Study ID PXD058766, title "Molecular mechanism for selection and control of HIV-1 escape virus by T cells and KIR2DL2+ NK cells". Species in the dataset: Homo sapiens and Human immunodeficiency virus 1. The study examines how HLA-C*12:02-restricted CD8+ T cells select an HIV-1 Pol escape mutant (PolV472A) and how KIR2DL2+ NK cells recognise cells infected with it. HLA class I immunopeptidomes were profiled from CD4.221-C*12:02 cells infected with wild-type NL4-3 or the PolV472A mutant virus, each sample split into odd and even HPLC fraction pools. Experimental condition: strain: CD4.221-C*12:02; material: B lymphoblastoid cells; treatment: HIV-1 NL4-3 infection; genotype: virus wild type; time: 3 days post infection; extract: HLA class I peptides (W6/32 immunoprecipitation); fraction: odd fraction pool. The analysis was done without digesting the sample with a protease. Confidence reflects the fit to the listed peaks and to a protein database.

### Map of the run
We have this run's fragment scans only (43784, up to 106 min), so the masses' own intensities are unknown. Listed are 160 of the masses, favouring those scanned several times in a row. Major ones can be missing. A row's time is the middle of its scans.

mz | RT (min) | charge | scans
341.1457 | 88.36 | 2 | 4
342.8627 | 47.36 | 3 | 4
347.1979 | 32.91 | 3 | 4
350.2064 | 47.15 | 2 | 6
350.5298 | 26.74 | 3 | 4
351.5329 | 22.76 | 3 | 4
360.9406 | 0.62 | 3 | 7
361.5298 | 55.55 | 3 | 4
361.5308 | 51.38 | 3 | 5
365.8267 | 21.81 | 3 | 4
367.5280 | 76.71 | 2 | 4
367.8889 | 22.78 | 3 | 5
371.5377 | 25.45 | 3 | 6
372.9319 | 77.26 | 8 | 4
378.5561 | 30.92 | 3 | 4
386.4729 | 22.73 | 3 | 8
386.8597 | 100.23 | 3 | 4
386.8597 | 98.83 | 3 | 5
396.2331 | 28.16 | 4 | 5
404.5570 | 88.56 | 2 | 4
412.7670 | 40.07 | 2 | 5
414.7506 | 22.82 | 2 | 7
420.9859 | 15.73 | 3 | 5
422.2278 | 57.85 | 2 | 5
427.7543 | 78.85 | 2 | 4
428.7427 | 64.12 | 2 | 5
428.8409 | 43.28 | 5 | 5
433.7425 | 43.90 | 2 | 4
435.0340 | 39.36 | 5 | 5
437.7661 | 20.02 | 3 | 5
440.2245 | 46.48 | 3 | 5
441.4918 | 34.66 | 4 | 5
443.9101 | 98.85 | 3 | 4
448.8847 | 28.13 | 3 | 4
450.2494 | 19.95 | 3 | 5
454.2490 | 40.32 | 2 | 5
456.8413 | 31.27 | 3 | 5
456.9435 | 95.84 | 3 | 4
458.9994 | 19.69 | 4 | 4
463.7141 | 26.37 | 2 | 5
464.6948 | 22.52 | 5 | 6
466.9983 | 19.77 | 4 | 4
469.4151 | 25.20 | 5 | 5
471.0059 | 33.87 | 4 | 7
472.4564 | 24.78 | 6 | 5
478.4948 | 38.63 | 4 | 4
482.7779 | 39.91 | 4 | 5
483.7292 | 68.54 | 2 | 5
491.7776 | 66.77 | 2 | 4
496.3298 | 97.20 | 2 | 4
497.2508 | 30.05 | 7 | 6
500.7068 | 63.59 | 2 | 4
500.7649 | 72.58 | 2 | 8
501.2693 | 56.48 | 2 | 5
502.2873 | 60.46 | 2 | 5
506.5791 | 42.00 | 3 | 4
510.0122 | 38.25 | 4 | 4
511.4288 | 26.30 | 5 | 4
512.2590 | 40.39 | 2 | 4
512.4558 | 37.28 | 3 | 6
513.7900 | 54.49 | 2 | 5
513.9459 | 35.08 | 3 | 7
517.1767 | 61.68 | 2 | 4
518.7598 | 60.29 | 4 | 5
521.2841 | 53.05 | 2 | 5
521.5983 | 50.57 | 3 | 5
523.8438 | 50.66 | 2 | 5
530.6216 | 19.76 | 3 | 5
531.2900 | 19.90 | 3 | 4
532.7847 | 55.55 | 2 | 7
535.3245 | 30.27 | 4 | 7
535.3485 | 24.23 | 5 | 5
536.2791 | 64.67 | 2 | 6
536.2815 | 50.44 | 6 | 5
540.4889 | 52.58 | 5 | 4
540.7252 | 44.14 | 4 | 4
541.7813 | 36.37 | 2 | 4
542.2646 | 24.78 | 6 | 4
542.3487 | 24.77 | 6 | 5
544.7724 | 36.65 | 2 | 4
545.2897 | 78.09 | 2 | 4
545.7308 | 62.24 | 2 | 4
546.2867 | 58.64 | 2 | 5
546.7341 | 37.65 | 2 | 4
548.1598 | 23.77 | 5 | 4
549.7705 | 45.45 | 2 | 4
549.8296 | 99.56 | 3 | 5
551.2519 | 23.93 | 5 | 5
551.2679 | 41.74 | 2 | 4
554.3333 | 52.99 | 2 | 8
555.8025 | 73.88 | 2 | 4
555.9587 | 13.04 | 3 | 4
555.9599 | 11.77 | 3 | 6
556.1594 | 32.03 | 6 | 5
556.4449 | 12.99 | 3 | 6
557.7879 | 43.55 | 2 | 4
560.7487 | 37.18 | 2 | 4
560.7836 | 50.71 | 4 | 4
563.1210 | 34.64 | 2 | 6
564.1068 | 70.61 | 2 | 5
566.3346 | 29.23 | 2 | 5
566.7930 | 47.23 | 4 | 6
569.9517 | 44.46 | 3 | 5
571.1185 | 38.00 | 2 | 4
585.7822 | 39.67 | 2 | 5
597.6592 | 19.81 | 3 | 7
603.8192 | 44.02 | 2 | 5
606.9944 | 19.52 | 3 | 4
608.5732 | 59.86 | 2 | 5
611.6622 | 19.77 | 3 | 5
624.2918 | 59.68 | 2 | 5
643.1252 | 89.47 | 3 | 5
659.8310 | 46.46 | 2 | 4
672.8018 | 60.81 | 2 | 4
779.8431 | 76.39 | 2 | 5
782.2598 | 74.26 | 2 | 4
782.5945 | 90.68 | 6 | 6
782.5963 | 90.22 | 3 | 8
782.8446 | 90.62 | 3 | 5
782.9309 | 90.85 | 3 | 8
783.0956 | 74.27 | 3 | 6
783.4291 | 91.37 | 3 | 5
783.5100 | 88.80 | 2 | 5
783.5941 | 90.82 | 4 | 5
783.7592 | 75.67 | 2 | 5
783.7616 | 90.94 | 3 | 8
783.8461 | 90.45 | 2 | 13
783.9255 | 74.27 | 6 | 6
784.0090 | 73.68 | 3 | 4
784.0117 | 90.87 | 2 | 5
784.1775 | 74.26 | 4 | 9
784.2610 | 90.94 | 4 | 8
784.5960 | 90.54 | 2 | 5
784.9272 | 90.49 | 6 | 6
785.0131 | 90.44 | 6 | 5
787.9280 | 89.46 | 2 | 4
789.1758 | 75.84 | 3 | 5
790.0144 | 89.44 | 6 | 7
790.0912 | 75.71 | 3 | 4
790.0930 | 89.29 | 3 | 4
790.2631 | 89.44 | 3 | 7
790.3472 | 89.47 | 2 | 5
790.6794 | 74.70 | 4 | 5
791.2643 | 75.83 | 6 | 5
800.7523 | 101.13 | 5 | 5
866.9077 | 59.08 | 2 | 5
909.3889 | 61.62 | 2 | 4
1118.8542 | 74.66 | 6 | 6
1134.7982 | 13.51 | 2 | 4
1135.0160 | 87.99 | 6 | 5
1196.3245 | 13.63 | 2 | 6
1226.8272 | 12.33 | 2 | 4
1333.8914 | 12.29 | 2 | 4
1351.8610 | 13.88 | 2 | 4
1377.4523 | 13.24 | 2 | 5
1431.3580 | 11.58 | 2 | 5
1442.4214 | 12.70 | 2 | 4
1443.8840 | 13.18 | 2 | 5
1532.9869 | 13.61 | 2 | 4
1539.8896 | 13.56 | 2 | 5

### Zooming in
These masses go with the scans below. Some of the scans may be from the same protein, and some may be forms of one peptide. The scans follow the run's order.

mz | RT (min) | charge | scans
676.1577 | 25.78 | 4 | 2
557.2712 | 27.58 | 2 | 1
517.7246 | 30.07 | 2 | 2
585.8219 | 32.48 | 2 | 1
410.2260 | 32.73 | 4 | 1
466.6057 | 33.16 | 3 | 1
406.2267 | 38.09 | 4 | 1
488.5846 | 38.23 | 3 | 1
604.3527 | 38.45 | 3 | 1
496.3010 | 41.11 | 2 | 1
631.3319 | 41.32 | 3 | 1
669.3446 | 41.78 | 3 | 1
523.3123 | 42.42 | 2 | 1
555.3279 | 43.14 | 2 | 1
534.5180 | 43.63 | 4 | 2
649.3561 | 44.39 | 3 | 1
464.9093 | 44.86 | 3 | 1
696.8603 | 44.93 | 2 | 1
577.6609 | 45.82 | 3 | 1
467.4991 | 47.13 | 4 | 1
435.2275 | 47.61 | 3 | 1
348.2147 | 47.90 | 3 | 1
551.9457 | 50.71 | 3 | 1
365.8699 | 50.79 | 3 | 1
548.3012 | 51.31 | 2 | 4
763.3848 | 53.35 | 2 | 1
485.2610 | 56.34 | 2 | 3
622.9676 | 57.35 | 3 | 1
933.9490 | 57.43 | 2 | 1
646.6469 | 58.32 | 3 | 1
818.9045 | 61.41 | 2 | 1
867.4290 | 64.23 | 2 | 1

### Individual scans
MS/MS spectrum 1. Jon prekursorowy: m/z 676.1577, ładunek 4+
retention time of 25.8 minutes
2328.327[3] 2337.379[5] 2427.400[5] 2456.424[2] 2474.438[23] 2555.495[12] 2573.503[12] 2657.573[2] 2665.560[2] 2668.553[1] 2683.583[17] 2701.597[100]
Assignments: nothing assigned
Proposed peptides: unknown

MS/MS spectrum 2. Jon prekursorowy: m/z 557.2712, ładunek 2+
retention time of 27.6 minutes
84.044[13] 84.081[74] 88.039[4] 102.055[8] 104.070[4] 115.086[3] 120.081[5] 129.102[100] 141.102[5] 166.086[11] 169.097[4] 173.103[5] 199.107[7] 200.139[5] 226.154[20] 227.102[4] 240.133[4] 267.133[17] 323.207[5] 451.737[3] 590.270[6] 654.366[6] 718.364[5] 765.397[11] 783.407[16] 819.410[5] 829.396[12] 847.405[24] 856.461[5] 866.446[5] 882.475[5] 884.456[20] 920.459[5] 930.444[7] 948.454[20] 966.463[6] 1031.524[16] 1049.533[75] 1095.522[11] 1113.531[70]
Assignments:
84.044,imm. E-H2O
84.081,imm. K-NH3
102.055,imm. E
120.081,imm. F
166.086,y1
267.133,y2
590.270,b5
654.366,b6-CH4SO
718.364,b6
783.407,b7-CH4SO
819.410,a7
829.396,b7-H2O
847.405,b7
884.456,b8-CH4SO
920.459,a8
930.444,b8-H2O
948.454,b8
1113.531,precursor
Proposed peptides:
1. NTRAM(ox)KETF (firm)

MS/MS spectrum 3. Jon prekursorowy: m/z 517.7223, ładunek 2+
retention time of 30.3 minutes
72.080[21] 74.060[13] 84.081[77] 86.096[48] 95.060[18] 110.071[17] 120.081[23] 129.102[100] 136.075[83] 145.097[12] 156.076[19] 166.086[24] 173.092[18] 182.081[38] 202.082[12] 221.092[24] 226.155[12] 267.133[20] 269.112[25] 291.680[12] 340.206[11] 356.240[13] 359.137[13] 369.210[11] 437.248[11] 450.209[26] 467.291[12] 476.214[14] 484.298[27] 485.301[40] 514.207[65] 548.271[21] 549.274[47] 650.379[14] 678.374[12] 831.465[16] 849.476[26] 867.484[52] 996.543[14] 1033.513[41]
Assignments:
72.080,imm. V
110.071,imm. H
136.075,imm. Y
156.076,y1
221.092,b2
359.137,internal PNM(ox)
450.209,y4-CH4SO
514.207,y4
549.274,y5-CH4SO
Proposed peptides:
1. YGSNVPNM(ox)H (good)

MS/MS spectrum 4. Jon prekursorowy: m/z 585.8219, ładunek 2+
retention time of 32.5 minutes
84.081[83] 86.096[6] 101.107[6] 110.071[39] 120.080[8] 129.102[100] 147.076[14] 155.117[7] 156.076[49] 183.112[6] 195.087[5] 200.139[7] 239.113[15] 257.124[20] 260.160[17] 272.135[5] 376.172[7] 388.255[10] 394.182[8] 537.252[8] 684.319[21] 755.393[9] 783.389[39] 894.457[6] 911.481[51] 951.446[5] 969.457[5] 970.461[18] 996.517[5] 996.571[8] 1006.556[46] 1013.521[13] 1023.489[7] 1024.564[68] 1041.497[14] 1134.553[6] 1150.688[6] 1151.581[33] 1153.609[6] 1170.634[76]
Assignments:
84.081,imm. K-NH3
86.096,imm. L/I
101.107,imm. K
110.071,imm. H
120.080,imm. F
147.076,y1
260.160,y2
272.135,b2
388.255,y3
537.252,b4
684.319,b5
755.393,a6
783.389,b6
894.457,b7-NH3
911.481,b7
996.517,y8-H2O
996.571,a8
1006.556,b8-H2O
1024.564,b8
1170.634,precursor
Proposed peptides:
1. RDQHFVKIQ (firm)

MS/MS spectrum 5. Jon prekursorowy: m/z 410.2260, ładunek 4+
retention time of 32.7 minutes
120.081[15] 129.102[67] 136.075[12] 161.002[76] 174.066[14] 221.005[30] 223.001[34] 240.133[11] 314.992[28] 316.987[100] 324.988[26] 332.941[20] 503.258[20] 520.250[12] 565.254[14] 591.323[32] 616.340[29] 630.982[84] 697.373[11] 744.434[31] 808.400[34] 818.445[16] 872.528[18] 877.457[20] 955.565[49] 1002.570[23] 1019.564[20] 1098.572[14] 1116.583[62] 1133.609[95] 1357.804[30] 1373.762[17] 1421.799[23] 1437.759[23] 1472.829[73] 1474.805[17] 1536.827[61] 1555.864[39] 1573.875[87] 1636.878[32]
Assignments:
120.081,imm. F
503.258,y4
520.250,b4
616.340,y5
744.434,y6
872.528,y7
955.565,y8-CH4SO
1019.564,y8
1357.804,y11-CH4SO
1421.799,y11
1472.829,y12-CH4SO
1536.827,y12
Proposed peptides:
1. TDRFVM(ox)KKLNDRV (firm)

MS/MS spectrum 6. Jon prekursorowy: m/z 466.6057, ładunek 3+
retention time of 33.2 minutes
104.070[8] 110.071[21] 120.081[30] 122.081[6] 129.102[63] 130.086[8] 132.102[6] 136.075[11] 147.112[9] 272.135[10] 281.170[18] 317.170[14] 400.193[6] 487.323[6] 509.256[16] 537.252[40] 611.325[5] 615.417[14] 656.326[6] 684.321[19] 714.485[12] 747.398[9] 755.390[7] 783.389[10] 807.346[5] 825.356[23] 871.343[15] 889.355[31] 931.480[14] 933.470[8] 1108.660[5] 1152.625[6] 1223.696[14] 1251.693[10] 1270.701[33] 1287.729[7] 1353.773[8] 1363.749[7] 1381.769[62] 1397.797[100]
Relative to scan 4, the neutral mass is about 227.17 Da heavier. The peaks in common include scan 4's b2, b4, b5 and b6. Moved by the same mass: that scan's y2 to 487.323 (y4 here), y3 to 615.417 (y5 here).
Assignments:
110.071,imm. H
120.081,imm. F
129.102,y1-H2O
130.086,y1-NH3
147.112,y1
272.135,b2
400.193,b3
487.323,y4
509.256,a4
537.252,b4
615.417,y5
656.326,a5
684.321,b5
714.485,y6
755.390,a6
783.389,b6
1152.625,b9
1223.696,y10-H2O
1251.693,b10
1397.797,precursor
Proposed peptides:
1. RDQHFVKIQVK (firm)

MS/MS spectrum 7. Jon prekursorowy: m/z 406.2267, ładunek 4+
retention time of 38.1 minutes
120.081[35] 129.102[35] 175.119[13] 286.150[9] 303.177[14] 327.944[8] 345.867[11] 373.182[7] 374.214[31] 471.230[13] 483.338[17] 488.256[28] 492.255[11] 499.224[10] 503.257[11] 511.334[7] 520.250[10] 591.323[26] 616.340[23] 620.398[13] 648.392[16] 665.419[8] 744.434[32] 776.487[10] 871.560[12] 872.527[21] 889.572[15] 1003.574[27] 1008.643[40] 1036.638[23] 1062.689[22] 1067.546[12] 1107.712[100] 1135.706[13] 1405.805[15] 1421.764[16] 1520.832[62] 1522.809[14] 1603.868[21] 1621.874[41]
Compared with scan 5, this peptide measures about 16.00 Da lighter. The peaks in common include that scan's b4, y4, y5, y6 and y7. Shifted by that mass: that scan's y8 to 1003.574, y11 to 1405.805, y12 to 1520.832.
Assignments:
120.081,imm. F
373.182,b3
492.255,a4
503.257,y4
520.250,b4
616.340,y5
744.434,y6
872.527,y7
1003.574,y8
1405.805,y11
1520.832,y12
1621.874,precursor
Proposed peptides:
1. TDRFVMKKLNDRV (firm)

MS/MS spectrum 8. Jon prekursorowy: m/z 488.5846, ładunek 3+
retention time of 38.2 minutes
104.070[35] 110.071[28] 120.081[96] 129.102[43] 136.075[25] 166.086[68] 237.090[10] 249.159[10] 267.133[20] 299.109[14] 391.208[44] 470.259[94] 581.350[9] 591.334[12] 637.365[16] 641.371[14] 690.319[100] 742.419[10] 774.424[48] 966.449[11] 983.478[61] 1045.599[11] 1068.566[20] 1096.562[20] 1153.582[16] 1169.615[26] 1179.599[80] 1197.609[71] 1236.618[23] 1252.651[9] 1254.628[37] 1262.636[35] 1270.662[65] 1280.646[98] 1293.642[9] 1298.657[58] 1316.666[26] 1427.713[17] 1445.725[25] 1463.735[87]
Assignments:
110.071,imm. H
120.081,imm. F
136.075,imm. Y
166.086,y1
267.133,y2
391.208,b3
637.365,y5
690.319,b6
774.424,y6
966.449,b8-NH3
983.478,b8
1068.566,a9
1096.562,b9
1169.615,a10
1179.599,b10-H2O
1197.609,b10
1270.662,a11
1280.646,b11-H2O
1298.657,b11
1463.735,precursor
Proposed peptides:
1. RAYPSDHRITTF (firm)

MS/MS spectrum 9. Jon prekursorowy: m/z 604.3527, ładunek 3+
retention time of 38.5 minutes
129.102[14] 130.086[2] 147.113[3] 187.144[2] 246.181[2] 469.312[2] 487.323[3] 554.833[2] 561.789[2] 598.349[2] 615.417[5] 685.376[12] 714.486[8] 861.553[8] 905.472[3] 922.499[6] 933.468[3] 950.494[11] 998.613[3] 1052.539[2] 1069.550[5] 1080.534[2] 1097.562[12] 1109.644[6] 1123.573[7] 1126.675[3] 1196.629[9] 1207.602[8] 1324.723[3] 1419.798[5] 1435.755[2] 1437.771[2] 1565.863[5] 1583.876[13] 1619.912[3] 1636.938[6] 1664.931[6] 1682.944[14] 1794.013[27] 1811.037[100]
Against scan 6, this peptide measures about 413.24 Da heavier. Recurring here: that scan's y1, y4, y5 and y6. Shifted by that mass: that scan's b2 to 685.376 (b5 here), b4 to 950.494 (b7 here), b5 to 1097.562 (b8 here), b6 to 1196.629 (b9 here), b9 to 1565.863 (b12 here).
Assignments:
129.102,y1-H2O
130.086,y1-NH3
147.113,y1
246.181,y2
469.312,y4-H2O
487.323,y4
598.349,precursor-H2O+++
615.417,y5
685.376,b5
714.486,y6
861.553,y7
922.499,a7
933.468,b7-NH3
950.494,b7
998.613,y8
1080.534,b8-NH3
1097.562,b8
1109.644,y9-NH3
1126.675,y9
1196.629,b9
1324.723,b10
1419.798,b11-H2O
1565.863,b12
1583.876,y12
1636.938,a13
1664.931,b13
1682.944,y13
1811.037,precursor
Proposed peptides:
1. KVWRDQHFVKIQVK (firm)

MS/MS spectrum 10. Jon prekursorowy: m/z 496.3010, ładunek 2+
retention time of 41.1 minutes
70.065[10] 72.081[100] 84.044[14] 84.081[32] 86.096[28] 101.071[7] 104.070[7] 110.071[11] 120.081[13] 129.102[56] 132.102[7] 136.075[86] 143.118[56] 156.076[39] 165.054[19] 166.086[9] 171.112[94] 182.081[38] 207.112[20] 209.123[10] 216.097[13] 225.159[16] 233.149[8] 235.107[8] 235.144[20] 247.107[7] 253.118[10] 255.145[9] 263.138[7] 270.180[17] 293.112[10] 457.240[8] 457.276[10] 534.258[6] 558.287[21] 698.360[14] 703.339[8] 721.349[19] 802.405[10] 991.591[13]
Assignments:
84.044,imm. Q-NH3
84.081,imm. K-NH3
86.096,imm. L/I
101.071,imm. Q
120.081,imm. F
225.159,b2-NH3
235.107,y2-H2O
253.118,y2
991.591,precursor
Proposed peptides:
1. KIQQLKFS (speculative)
2. KAINALKSF (speculative)

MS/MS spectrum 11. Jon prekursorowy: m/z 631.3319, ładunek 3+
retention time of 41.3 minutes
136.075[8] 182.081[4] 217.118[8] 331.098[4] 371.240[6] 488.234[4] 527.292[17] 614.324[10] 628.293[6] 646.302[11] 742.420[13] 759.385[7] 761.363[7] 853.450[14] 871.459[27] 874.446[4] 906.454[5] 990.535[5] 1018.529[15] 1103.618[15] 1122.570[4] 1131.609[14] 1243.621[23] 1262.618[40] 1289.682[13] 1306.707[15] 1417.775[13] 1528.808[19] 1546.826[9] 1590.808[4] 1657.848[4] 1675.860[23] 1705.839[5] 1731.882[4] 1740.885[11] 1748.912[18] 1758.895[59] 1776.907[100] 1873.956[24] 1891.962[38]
Assignments:
217.118,y2
371.240,a3
488.234,internal KEET
527.292,b4
614.324,b5
742.420,b6
761.363,y7
853.450,b7-H2O
871.459,b7
874.446,y8
990.535,a8
1018.529,b8
1103.618,a9
1131.609,b9
1289.682,b11
1417.775,b12
1528.808,b13-H2O
1546.826,b13
1657.848,b14-H2O
1675.860,b14
1748.912,a15
1758.895,b15-H2O
1776.907,b15
1891.962,precursor
Proposed peptides:
1. RELQSKEFLSAKEETP (firm)

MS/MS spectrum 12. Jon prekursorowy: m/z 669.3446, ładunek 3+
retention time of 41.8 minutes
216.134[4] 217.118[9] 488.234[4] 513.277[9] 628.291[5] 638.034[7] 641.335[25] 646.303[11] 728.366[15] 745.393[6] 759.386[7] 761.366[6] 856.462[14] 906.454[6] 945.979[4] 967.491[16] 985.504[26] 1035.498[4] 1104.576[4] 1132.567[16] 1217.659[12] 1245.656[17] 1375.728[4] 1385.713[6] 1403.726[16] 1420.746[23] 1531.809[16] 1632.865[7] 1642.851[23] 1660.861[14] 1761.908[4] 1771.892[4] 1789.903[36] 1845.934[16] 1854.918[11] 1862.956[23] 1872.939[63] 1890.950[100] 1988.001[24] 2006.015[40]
Compared with scan 11, this peptide measures about 114.04 Da heavier. The peaks in common include that scan's y2 and y7. Shifted by that mass: scan 11's b4 to 641.335 (b5 here), b5 to 728.366 (b6 here), b6 to 856.462 (b7 here), b7 to 985.504 (b8 here), b8 to 1132.567 (b9 here).
Assignments:
216.134,internal SK
217.118,y2
488.234,internal KEET
513.277,b4
641.335,b5
728.366,b6
761.366,y7
856.462,b7
945.979,b16++
967.491,b8-H2O
985.504,b8
1104.576,a9
1132.567,b9
1217.659,a10
1245.656,b10
1375.728,a12
1385.713,b12-H2O
1403.726,b12
1531.809,b13
1632.865,a14
1642.851,b14-H2O
1660.861,b14
1761.908,a15
1771.892,b15-H2O
1789.903,b15
1862.956,a16
1872.939,b16-H2O
1890.950,b16
2006.015,precursor
Proposed peptides:
1. NRELQSKEFLSAKEETP (firm)

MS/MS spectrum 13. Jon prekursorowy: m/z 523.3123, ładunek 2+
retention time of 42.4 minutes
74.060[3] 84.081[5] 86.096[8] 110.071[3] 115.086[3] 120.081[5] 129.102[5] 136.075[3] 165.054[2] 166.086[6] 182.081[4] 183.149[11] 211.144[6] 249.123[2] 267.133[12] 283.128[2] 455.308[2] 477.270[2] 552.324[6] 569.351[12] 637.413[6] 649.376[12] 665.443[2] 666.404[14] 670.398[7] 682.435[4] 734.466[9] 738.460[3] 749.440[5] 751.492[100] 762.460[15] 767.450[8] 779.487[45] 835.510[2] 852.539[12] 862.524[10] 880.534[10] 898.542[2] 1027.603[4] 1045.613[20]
Assignments:
74.060,imm. T
84.081,imm. K-NH3
86.096,imm. L/I
120.081,imm. F
166.086,y1
183.149,internal PI-CO
211.144,internal PI
249.123,y2-H2O
267.133,y2
455.308,b4
477.270,y4
552.324,b5-NH3
569.351,b5
649.376,b6-NH3
666.404,b6
751.492,a7
762.460,b7-NH3
779.487,b7
852.539,a8
862.524,b8-H2O
880.534,b8
1045.613,precursor
Proposed peptides:
1. RAKVNPITF (firm)

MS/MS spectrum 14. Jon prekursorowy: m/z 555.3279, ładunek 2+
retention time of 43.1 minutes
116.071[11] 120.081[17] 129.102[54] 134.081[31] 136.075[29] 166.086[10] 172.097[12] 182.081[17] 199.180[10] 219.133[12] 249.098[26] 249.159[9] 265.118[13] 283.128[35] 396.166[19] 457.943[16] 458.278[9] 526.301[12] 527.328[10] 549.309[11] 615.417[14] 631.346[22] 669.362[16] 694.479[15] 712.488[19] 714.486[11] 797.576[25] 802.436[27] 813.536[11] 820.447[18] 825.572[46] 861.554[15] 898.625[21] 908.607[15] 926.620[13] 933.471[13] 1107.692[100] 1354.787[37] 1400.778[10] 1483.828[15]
Compared with scan 6, this peptide measures about 288.15 Da lighter. Recurring here: scan 6's y5 and y6. Moved by the same mass: scan 6's b4 to 249.098 (b2 here), b5 to 396.166 (b3 here).
Assignments:
120.081,imm. F
129.102,y1-H2O
249.098,b2
396.166,b3
615.417,y5
714.486,y6
861.554,y7
Proposed peptides:
1. (pyro)-QHFVKIQVK (good)

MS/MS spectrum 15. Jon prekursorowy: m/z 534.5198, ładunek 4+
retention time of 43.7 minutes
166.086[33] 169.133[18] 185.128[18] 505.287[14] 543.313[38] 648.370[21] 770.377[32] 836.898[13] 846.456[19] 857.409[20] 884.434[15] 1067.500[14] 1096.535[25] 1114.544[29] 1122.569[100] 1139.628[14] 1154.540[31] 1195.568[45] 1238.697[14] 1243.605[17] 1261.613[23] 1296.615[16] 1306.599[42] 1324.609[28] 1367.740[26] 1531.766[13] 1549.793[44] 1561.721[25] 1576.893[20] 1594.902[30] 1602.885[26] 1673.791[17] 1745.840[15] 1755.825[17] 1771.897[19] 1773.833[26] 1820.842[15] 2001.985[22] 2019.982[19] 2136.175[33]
Compared with scan 12, the neutral mass is about 129.04 Da heavier. Shifted by that mass: that scan's b5 to 770.377 (b6 here), b6 to 857.409 (b7 here), b8 to 1114.544 (b9 here), b9 to 1261.613 (b10 here), b16 to 2019.982 (b17 here).
Assignments:
770.377,b6
857.409,b7
1096.535,b9-H2O
1114.544,b9
1243.605,b10-H2O
1261.613,b10
1771.897,b15-H2O
2001.985,b17-H2O
2019.982,b17
Proposed peptides:
1. ENRELQSKEFLSAKEETP (good)

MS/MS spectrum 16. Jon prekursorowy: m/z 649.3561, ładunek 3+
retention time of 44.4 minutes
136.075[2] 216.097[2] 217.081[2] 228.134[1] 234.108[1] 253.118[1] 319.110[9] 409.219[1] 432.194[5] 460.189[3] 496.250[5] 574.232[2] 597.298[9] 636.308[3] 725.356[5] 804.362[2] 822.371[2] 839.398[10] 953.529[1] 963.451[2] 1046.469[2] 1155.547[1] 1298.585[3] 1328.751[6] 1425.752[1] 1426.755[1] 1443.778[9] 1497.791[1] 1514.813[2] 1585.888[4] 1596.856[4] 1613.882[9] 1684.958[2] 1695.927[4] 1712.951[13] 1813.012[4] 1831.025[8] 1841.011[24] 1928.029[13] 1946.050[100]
Assignments:
216.097,y2-H2O
217.081,y2-NH3
234.108,y2
1328.751,b11
1426.755,b12-NH3
1443.778,b12
1497.791,b13-NH3
1514.813,b13
1585.888,a14
1596.856,b14-NH3
1613.882,b14
1684.958,a15
1695.927,b15-NH3
1712.951,b15
1813.012,y16-H2O
1831.025,y16
1841.011,b16
1946.050,precursor
Proposed peptides:
1. DAKRLIGRRFDDAVVQS (good)

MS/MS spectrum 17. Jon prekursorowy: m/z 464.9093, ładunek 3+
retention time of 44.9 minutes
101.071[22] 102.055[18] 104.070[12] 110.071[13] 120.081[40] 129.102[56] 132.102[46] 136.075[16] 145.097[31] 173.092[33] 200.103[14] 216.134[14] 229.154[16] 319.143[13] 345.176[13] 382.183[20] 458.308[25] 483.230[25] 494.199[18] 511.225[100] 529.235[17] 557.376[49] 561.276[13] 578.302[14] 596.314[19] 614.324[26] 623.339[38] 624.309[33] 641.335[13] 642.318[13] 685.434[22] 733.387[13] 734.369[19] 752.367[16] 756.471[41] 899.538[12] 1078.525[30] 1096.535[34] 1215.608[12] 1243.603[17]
Assignments:
101.071,imm. Q
102.055,a1
120.081,imm. F
132.102,y1
216.134,internal SK
345.176,internal SKE
382.183,b3-H2O
511.225,b4-H2O
529.235,b4
614.324,a5
623.339,y5
624.309,b5-H2O
642.318,b5
733.387,y6-H2O
734.369,y6-NH3
752.367,b6-H2O
1096.535,b9-H2O
1243.603,b10-H2O
Proposed peptides:
1. ENRELQSKEFL (good)
Further peaks fit a co-eluting peptide: TAAQVARVL (2+, m/z 464.78): b2 173.092, y4 458.308, y5 557.376, y6 685.434, y7 756.471

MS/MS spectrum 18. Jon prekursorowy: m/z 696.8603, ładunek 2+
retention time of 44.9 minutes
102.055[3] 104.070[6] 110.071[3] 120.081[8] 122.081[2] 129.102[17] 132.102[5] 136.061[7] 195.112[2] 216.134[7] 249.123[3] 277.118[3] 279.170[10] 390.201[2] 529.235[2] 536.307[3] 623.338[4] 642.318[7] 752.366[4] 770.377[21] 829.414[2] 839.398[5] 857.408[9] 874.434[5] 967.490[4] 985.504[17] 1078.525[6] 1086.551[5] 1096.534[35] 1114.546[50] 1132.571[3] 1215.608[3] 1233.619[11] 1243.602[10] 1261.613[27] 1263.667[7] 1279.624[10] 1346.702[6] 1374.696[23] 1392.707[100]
Same neutral mass as scan 17, at another charge and at about the same time. The peaks in common include that scan's b4, b5, y1 and y5.
Assignments:
102.055,a1
120.081,imm. F
132.102,y1
216.134,internal SK
249.123,internal EF-CO
277.118,internal EF
279.170,y2
390.201,y3-H2O
529.235,b4
536.307,y4
623.338,y5
642.318,b5
752.366,b6-H2O
770.377,b6
829.414,a7
839.398,b7-H2O
857.408,b7
967.490,b8-H2O
985.504,b8
1086.551,a9
1096.534,b9-H2O
1114.546,b9
1233.619,a10
1243.602,b10-H2O
1261.613,b10
1263.667,y10
1392.707,precursor
Proposed peptides:
1. ENRELQSKEFL (firm)

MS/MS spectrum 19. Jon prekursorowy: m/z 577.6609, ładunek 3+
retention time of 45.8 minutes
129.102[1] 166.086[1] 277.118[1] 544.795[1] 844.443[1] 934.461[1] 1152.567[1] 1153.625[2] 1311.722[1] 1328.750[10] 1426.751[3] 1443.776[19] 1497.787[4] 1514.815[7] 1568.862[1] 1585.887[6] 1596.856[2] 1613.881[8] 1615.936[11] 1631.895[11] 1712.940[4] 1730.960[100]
Against scan 16, the neutral mass is about 215.09 Da lighter. The peaks in common include scan 16's b11, b12, b13 and b14. Moved by the same mass: that scan's y16 to 1615.936 (y14 here).
Assignments:
1311.722,b11-NH3
1328.750,b11
1426.751,b12-NH3
1443.776,b12
1497.787,b13-NH3
1514.815,b13
1585.887,a14
1596.856,b14-NH3
1613.881,b14
1615.936,y14
1730.960,precursor
Proposed peptides:
1. DAKRLIGRRFDDAVV (good)

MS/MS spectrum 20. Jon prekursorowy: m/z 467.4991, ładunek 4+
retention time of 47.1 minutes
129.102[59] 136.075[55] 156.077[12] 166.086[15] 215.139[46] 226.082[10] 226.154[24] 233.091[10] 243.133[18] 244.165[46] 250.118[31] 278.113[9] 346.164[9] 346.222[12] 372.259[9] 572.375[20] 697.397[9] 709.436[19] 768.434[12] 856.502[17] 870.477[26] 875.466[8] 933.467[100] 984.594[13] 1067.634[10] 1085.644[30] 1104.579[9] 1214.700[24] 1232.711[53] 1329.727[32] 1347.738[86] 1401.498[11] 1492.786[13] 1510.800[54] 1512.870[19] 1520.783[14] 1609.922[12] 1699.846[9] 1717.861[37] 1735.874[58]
Assignments:
129.102,y1-H2O
136.075,imm. Y
215.139,a2
226.154,y2-H2O
243.133,b2
244.165,y2
250.118,internal NY-CO
278.113,internal NY
372.259,y3
572.375,y5
709.436,y6
856.502,y7
984.594,y8
1067.634,y9-H2O
1085.644,y9
1214.700,y10-H2O
1232.711,y10
1329.727,y11-H2O
1347.738,y11
1492.786,y12-H2O
1510.800,y12
1735.874,y14-H2O
Proposed peptides:
1. LENYDFTKFHSLKPK (firm)

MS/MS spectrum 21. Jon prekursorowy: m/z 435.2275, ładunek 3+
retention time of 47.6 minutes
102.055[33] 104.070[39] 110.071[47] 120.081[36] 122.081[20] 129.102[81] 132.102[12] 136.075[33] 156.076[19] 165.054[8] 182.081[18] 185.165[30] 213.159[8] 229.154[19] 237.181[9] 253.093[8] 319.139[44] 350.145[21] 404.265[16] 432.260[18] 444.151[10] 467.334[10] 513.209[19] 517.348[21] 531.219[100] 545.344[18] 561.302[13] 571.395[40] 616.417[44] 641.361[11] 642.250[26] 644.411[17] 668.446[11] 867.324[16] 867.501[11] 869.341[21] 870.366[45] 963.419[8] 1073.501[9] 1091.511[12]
Assignments:
102.055,imm. E
110.071,imm. H
120.081,imm. F
136.075,imm. Y
182.081,y1
185.165,a2
213.159,b2
253.093,internal DH
319.139,y2
350.145,internal PDH
432.260,internal KGFV
513.209,y4-H2O
517.348,a5
531.219,y4
545.344,b5
616.417,a6
642.250,y5-H2O
644.411,b6
963.419,y8
1073.501,y9-H2O
1091.511,y9
Proposed peptides:
1. VIKGFVEPDHY (firm)

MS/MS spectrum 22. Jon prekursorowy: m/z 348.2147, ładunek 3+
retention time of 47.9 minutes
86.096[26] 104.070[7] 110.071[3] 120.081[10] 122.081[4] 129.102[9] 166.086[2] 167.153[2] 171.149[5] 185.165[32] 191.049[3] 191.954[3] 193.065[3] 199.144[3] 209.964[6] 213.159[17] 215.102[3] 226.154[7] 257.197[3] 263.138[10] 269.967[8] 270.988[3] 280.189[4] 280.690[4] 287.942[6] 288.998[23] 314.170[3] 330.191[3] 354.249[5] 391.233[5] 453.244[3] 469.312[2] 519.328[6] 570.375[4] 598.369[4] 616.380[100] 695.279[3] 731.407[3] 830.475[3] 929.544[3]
Assignments:
86.096,imm. L/I
120.081,imm. F
166.086,y1
171.149,internal VV-CO
185.165,a2
199.144,internal VV
213.159,b2
215.102,internal VD
226.154,internal PK
257.197,internal KK
263.138,y2
314.170,internal VVD
354.249,internal PKK
391.233,y3
519.328,y4
616.380,y5
731.407,y6
830.475,y7
929.544,y8
Proposed peptides:
1. LVVDPKKPF (firm)

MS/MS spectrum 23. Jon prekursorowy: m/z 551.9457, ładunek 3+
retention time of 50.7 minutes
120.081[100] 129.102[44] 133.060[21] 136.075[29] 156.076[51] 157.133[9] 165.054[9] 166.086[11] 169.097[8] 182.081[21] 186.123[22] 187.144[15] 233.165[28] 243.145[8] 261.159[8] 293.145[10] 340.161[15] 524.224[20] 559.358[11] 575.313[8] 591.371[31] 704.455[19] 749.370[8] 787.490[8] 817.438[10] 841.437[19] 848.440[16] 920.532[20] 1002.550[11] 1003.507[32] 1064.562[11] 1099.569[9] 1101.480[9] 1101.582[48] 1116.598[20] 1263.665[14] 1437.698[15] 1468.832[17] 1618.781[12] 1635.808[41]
Assignments:
120.081,imm. F
133.060,y1
575.313,y5
817.438,y7
1002.550,y9
1099.569,y10-NH3
1116.598,y10
1263.665,y11
Proposed peptides:
1. QDFFNGKELNKSIN (good)

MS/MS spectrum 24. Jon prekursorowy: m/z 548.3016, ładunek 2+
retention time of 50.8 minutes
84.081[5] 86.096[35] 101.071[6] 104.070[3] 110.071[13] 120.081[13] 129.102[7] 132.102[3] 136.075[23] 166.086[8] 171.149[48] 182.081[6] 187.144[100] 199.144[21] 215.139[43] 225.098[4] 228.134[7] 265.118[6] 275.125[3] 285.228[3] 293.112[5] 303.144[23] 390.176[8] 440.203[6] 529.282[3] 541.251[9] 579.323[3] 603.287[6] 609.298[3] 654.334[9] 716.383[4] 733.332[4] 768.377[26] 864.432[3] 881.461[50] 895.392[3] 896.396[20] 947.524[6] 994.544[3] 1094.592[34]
Assignments:
86.096,imm. L/I
110.071,imm. H
120.081,imm. F
166.086,y1
187.144,a2
215.139,b2
228.134,internal IN
275.125,internal HH
303.144,y2
440.203,y3
541.251,y4
654.334,y5
768.377,y6
864.432,y7-NH3
881.461,y7
994.544,y8
Proposed peptides:
1. TIINLTHHF (firm)

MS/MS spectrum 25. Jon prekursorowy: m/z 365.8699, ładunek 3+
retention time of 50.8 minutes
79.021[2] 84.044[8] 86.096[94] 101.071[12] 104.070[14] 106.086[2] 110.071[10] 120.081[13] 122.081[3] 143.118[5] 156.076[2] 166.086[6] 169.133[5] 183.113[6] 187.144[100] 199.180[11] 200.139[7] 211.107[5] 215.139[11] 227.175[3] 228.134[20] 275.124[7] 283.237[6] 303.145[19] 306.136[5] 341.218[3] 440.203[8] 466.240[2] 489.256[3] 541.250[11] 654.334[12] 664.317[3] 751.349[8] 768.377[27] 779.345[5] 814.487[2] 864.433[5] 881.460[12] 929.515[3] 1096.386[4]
Same neutral mass as scan 24, in a different charge state and at about the same time. The peaks in common include scan 24's b2, y1, y2, y3, y4, y5, y6 and y7.
Assignments:
86.096,imm. L/I
110.071,imm. H
120.081,imm. F
166.086,y1
187.144,a2
199.180,internal II-CO
200.139,internal IN-CO
215.139,b2
227.175,internal II
228.134,internal IN
275.124,internal HH
303.145,y2
341.218,internal IIN
440.203,y3
466.240,internal NLTH
489.256,internal LTHH
541.250,y4
654.334,y5
751.349,y6-NH3
768.377,y6
864.433,y7-NH3
881.460,y7
Proposed peptides:
1. TIINLTHHF (firm)

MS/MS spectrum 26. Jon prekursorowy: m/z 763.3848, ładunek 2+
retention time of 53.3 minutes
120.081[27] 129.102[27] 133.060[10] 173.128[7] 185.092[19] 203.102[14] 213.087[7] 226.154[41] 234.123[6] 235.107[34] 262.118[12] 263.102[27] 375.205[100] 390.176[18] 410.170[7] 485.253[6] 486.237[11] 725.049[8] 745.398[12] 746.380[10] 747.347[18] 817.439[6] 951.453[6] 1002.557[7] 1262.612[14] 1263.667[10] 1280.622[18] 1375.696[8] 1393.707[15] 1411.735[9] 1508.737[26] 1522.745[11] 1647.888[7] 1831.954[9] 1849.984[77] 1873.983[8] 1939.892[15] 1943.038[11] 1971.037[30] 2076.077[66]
Against scan 23, the neutral mass is about 128.06 Da lighter. The peaks in common include scan 23's y1, y7, y9 and y11.
Assignments:
120.081,imm. F
133.060,y1
235.107,a2
263.102,b2
410.170,b3
817.439,y7
951.453,b8
1002.557,y9
1262.612,b11-H2O
1263.667,y11
1280.622,b11
1375.696,b12-H2O
1393.707,b12
Proposed peptides:
1. DFFNGKELNKSIN (firm)

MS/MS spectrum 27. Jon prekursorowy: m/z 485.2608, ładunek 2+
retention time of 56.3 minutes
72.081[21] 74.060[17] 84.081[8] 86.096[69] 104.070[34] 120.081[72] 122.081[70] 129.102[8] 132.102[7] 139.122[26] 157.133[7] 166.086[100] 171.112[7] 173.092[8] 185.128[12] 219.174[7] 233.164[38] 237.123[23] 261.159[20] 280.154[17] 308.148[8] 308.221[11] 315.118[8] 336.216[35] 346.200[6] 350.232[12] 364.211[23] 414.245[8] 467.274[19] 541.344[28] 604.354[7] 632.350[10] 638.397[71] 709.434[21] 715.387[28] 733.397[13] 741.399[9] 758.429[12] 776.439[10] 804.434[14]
Assignments:
72.081,imm. V
74.060,imm. T
120.081,imm. F
166.086,y1
237.123,y2
414.245,b4
604.354,a6
632.350,b6
715.387,b7-H2O
733.397,b7
776.439,a8
804.434,b8
Proposed peptides:
1. SVRAFATAF (firm)

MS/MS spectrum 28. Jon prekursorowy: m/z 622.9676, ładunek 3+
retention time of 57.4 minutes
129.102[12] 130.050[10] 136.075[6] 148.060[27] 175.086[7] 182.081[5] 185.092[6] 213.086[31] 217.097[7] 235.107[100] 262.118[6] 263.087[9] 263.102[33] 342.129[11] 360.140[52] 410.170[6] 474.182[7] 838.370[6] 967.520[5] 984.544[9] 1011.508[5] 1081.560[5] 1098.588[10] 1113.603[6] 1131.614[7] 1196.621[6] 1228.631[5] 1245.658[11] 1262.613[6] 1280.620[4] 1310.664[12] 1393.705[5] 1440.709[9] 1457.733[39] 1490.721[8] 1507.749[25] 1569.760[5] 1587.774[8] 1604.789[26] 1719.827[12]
Compared with scan 26, this peptide measures about 341.13 Da heavier. Recurring here: scan 26's b2, b3, b11 and b12. Moved by the same mass: that scan's y1 to 474.182 (y4 here).
Assignments:
130.050,y1-H2O
148.060,y1
185.092,internal PD-CO
213.086,internal PD
235.107,a2
262.118,internal FN
263.087,y2
263.102,b2
342.129,y3-H2O
360.140,y3
410.170,b3
474.182,y4
838.370,b7
1011.508,y9-H2O
1262.613,b11-H2O
1280.620,b11
1393.705,b12
1457.733,y13
1490.721,b13-NH3
1507.749,b13
1587.774,b14-NH3
1604.789,b14
1719.827,b15
Proposed peptides:
1. DFFNGKELNKSINPDE (firm)

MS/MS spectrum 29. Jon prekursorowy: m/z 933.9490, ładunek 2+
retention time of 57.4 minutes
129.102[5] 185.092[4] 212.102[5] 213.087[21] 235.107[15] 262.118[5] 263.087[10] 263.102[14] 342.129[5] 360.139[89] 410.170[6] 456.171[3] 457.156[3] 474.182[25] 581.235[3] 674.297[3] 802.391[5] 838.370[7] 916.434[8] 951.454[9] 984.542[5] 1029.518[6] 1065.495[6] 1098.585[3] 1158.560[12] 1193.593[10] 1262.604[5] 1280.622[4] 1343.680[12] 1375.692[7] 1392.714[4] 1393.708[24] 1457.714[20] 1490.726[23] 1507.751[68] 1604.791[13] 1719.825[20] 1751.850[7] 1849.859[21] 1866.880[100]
The same neutral mass as scan 28, in a different charge state and at about the same time. The peaks in common include that scan's b12, b13, b14, b15, y2, y3, y4 and y13.
Assignments:
185.092,internal PD-CO
212.102,internal NP
213.087,internal PD
235.107,a2
262.118,internal FN
263.087,y2
263.102,b2
342.129,y3-H2O
360.139,y3
410.170,b3
456.171,y4-H2O
457.156,y4-NH3
474.182,y4
581.235,b5
674.297,y6
802.391,y7
838.370,b7
916.434,y8
951.454,b8
1029.518,y9
1065.495,b9
1158.560,y10
1193.593,b10
1262.604,b11-H2O
1280.622,b11
1343.680,y12
1375.692,b12-H2O
1393.708,b12
1457.714,y13
1490.726,b13-NH3
1507.751,b13
1604.791,b14
1719.825,b15
1751.850,y15
1866.880,precursor
Proposed peptides:
1. DFFNGKELNKSINPDE (firm)

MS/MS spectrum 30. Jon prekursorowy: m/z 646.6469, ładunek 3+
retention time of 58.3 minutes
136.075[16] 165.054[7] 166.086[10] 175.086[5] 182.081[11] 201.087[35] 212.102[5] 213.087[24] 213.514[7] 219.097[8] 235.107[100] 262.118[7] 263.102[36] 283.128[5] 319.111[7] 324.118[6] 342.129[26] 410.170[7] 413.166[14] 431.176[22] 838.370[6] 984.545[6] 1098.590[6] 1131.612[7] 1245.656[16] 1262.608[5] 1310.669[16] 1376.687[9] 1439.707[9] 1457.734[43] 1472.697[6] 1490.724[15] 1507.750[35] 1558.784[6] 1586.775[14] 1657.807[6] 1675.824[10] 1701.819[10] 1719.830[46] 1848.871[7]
Compared with scan 29, this peptide measures about 71.04 Da heavier. The peaks in common include scan 29's b2, b3, b7, b13 and b15. Shifted by that mass: scan 29's y3 to 431.176 (y4 here).
Assignments:
201.087,y2-H2O
212.102,internal NP
213.087,internal PD
219.097,y2
235.107,a2
262.118,internal FN
263.102,b2
324.118,internal PDE-H2O
342.129,internal PDE
410.170,b3
413.166,y4-H2O
431.176,y4
838.370,b7
1262.608,b11-H2O
1376.687,b12-NH3
1490.724,b13-NH3
1507.750,b13
1657.807,y15-H2O
1675.824,y15
1701.819,b15-H2O
1719.830,b15
1848.871,b16
Proposed peptides:
1. DFFNGKELNKSINPDEA (good)

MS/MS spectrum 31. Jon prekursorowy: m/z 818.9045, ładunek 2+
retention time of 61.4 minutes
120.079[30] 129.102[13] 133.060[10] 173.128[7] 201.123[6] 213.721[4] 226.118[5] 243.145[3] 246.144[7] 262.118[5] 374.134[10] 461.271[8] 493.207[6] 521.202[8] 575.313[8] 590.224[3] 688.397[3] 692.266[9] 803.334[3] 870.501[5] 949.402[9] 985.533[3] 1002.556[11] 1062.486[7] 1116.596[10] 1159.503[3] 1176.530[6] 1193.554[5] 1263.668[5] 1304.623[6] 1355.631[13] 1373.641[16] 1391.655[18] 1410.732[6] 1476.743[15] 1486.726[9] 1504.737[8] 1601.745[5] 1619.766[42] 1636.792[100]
Relative to scan 23, the neutral mass is about 17.02 Da lighter. Recurring here: that scan's y1, y5, y9, y10 and y11.
Assignments:
120.079,imm. F
133.060,y1
173.128,internal SI-CO
201.123,internal SI
243.145,internal NK
246.144,y2
262.118,internal FN
374.134,b3
461.271,y4
493.207,a4
521.202,b4
575.313,y5
688.397,y6
692.266,b6
803.334,b7-NH3
949.402,b8
985.533,y9-NH3
1002.556,y9
1062.486,b9
1116.596,y10
1159.503,b10-NH3
1176.530,b10
1263.668,y11
1304.623,b11
1373.641,b12-H2O
1391.655,b12
1410.732,y12
1476.743,a13
1486.726,b13-H2O
1504.737,b13
1636.792,precursor
Proposed peptides:
1. (pyro)-QDFFNGKELNKSIN (firm)

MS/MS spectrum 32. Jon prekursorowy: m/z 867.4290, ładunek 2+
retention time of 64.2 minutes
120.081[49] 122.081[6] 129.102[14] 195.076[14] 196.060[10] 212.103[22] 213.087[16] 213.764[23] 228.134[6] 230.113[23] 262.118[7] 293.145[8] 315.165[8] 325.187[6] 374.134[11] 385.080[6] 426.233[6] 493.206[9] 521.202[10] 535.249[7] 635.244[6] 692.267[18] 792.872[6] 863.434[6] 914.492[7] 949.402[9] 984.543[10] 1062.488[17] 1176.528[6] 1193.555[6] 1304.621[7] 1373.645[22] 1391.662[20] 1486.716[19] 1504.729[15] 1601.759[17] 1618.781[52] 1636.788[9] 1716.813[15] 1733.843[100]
Compared with scan 31, this peptide measures about 97.05 Da heavier. Recurring here: scan 31's b4, b6, b8, b9, b10, b11, b12 and b13. Moved by the same mass: scan 31's y1 to 230.113 (y2 here).
Assignments:
120.081,imm. F
212.103,y2-H2O
213.087,y2-NH3
228.134,internal LN
230.113,y2
262.118,internal FN
315.165,internal GKE
325.187,y3-H2O
374.134,b3
493.206,a4
521.202,b4
635.244,b5
692.267,b6
914.492,y8
949.402,b8
1062.488,b9
1176.528,b10
1304.621,b11
1373.645,b12-H2O
1391.662,b12
1486.716,b13-H2O
1504.729,b13
1601.759,b14-NH3
1618.781,b14
1733.843,precursor
Proposed peptides:
1. (pyro)-QDFFNGKELNKSINP (firm)

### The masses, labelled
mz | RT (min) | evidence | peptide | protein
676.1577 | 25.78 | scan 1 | unlabelled | -
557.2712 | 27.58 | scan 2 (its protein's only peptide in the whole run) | NTRAM(ox)KETF | QSER1 (rests on one peptide)
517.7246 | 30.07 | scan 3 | YGSNVPNM(ox)H | DDX5
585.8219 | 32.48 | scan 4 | RDQHFVKIQ | TFRC
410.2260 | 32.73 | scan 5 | TDRFVM(ox)KKLNDRV | TFRC
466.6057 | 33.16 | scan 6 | RDQHFVKIQVK | TFRC
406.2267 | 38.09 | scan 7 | TDRFVMKKLNDRV | TFRC
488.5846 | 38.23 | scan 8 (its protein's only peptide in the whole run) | RAYPSDHRITTF | HOXA1 (rests on one peptide)
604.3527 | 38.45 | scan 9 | KVWRDQHFVKIQVK | TFRC
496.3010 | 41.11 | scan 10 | KIQQLKFS (only a guess) | -
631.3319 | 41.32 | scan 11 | RELQSKEFLSAKEETP | SLC43A3
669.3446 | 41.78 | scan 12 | NRELQSKEFLSAKEETP | SLC43A3
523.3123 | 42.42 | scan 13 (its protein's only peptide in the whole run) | RAKVNPITF | ATP7A (rests on one peptide)
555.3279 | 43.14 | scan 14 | (pyro)-QHFVKIQVK | TFRC
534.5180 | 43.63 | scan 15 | ENRELQSKEFLSAKEETP | SLC43A3
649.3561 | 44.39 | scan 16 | DAKRLIGRRFDDAVVQS | HSPA8
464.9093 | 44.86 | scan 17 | ENRELQSKEFL | SLC43A3
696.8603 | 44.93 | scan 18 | ENRELQSKEFL | SLC43A3
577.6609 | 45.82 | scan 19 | DAKRLIGRRFDDAVV | HSPA8
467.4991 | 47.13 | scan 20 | LENYDFTKFHSLKPK | EHD4
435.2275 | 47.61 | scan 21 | VIKGFVEPDHY | TFRC
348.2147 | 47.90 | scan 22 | LVVDPKKPF | EHD4 (or a close relative)
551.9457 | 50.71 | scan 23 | QDFFNGKELNKSIN | HSPA8 (or a close relative)
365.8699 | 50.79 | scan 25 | TIINLTHHF | EPM2AIP1
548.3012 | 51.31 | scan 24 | TIINLTHHF | EPM2AIP1
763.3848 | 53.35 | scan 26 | DFFNGKELNKSIN | HSPA8 (or a close relative)
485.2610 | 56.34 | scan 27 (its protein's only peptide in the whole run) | SVRAFATAF | DHRS13 (rests on one peptide)
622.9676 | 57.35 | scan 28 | DFFNGKELNKSINPDE | HSPA8 (or a close relative)
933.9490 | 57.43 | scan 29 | DFFNGKELNKSINPDE | HSPA8 (or a close relative)
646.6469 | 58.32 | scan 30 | DFFNGKELNKSINPDEA | HSPA8 (or a close relative)
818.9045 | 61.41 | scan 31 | (pyro)-QDFFNGKELNKSIN | HSPA8 (or a close relative)
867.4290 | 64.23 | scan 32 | (pyro)-QDFFNGKELNKSINP | HSPA8 (or a close relative)

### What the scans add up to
- Scans 4, 5, 6, 7, 9, 14 and 21: 6 peptides of Transferrin receptor protein 1 (TFRC, P02786). These scans cover residues 180-193, 392-402 and 666-678 of its 760 residues.
- Scans 11, 12, 15, 17 and 18: 4 peptides of Equilibrative nucleobase transporter 1 (SLC43A3, Q8NBI5). These scans cover residues 242-259 of its 491 residues.
- Scans 16, 19, 23, 26, 28, 29, 30, 31 and 32: 7 peptides of Heat shock cognate 71 kDa protein (HSPA8, P11142). These scans cover residues 69-85 and 351-368 of its 646 residues. 5 of the peptides could also come from a close relative.
- Scans 20 and 22: 2 peptides of EH domain-containing protein 4 (EHD4, Q9H223). These scans cover residues 117-125 and 366-380 of its 541 residues. 1 of the peptides could also come from a close relative.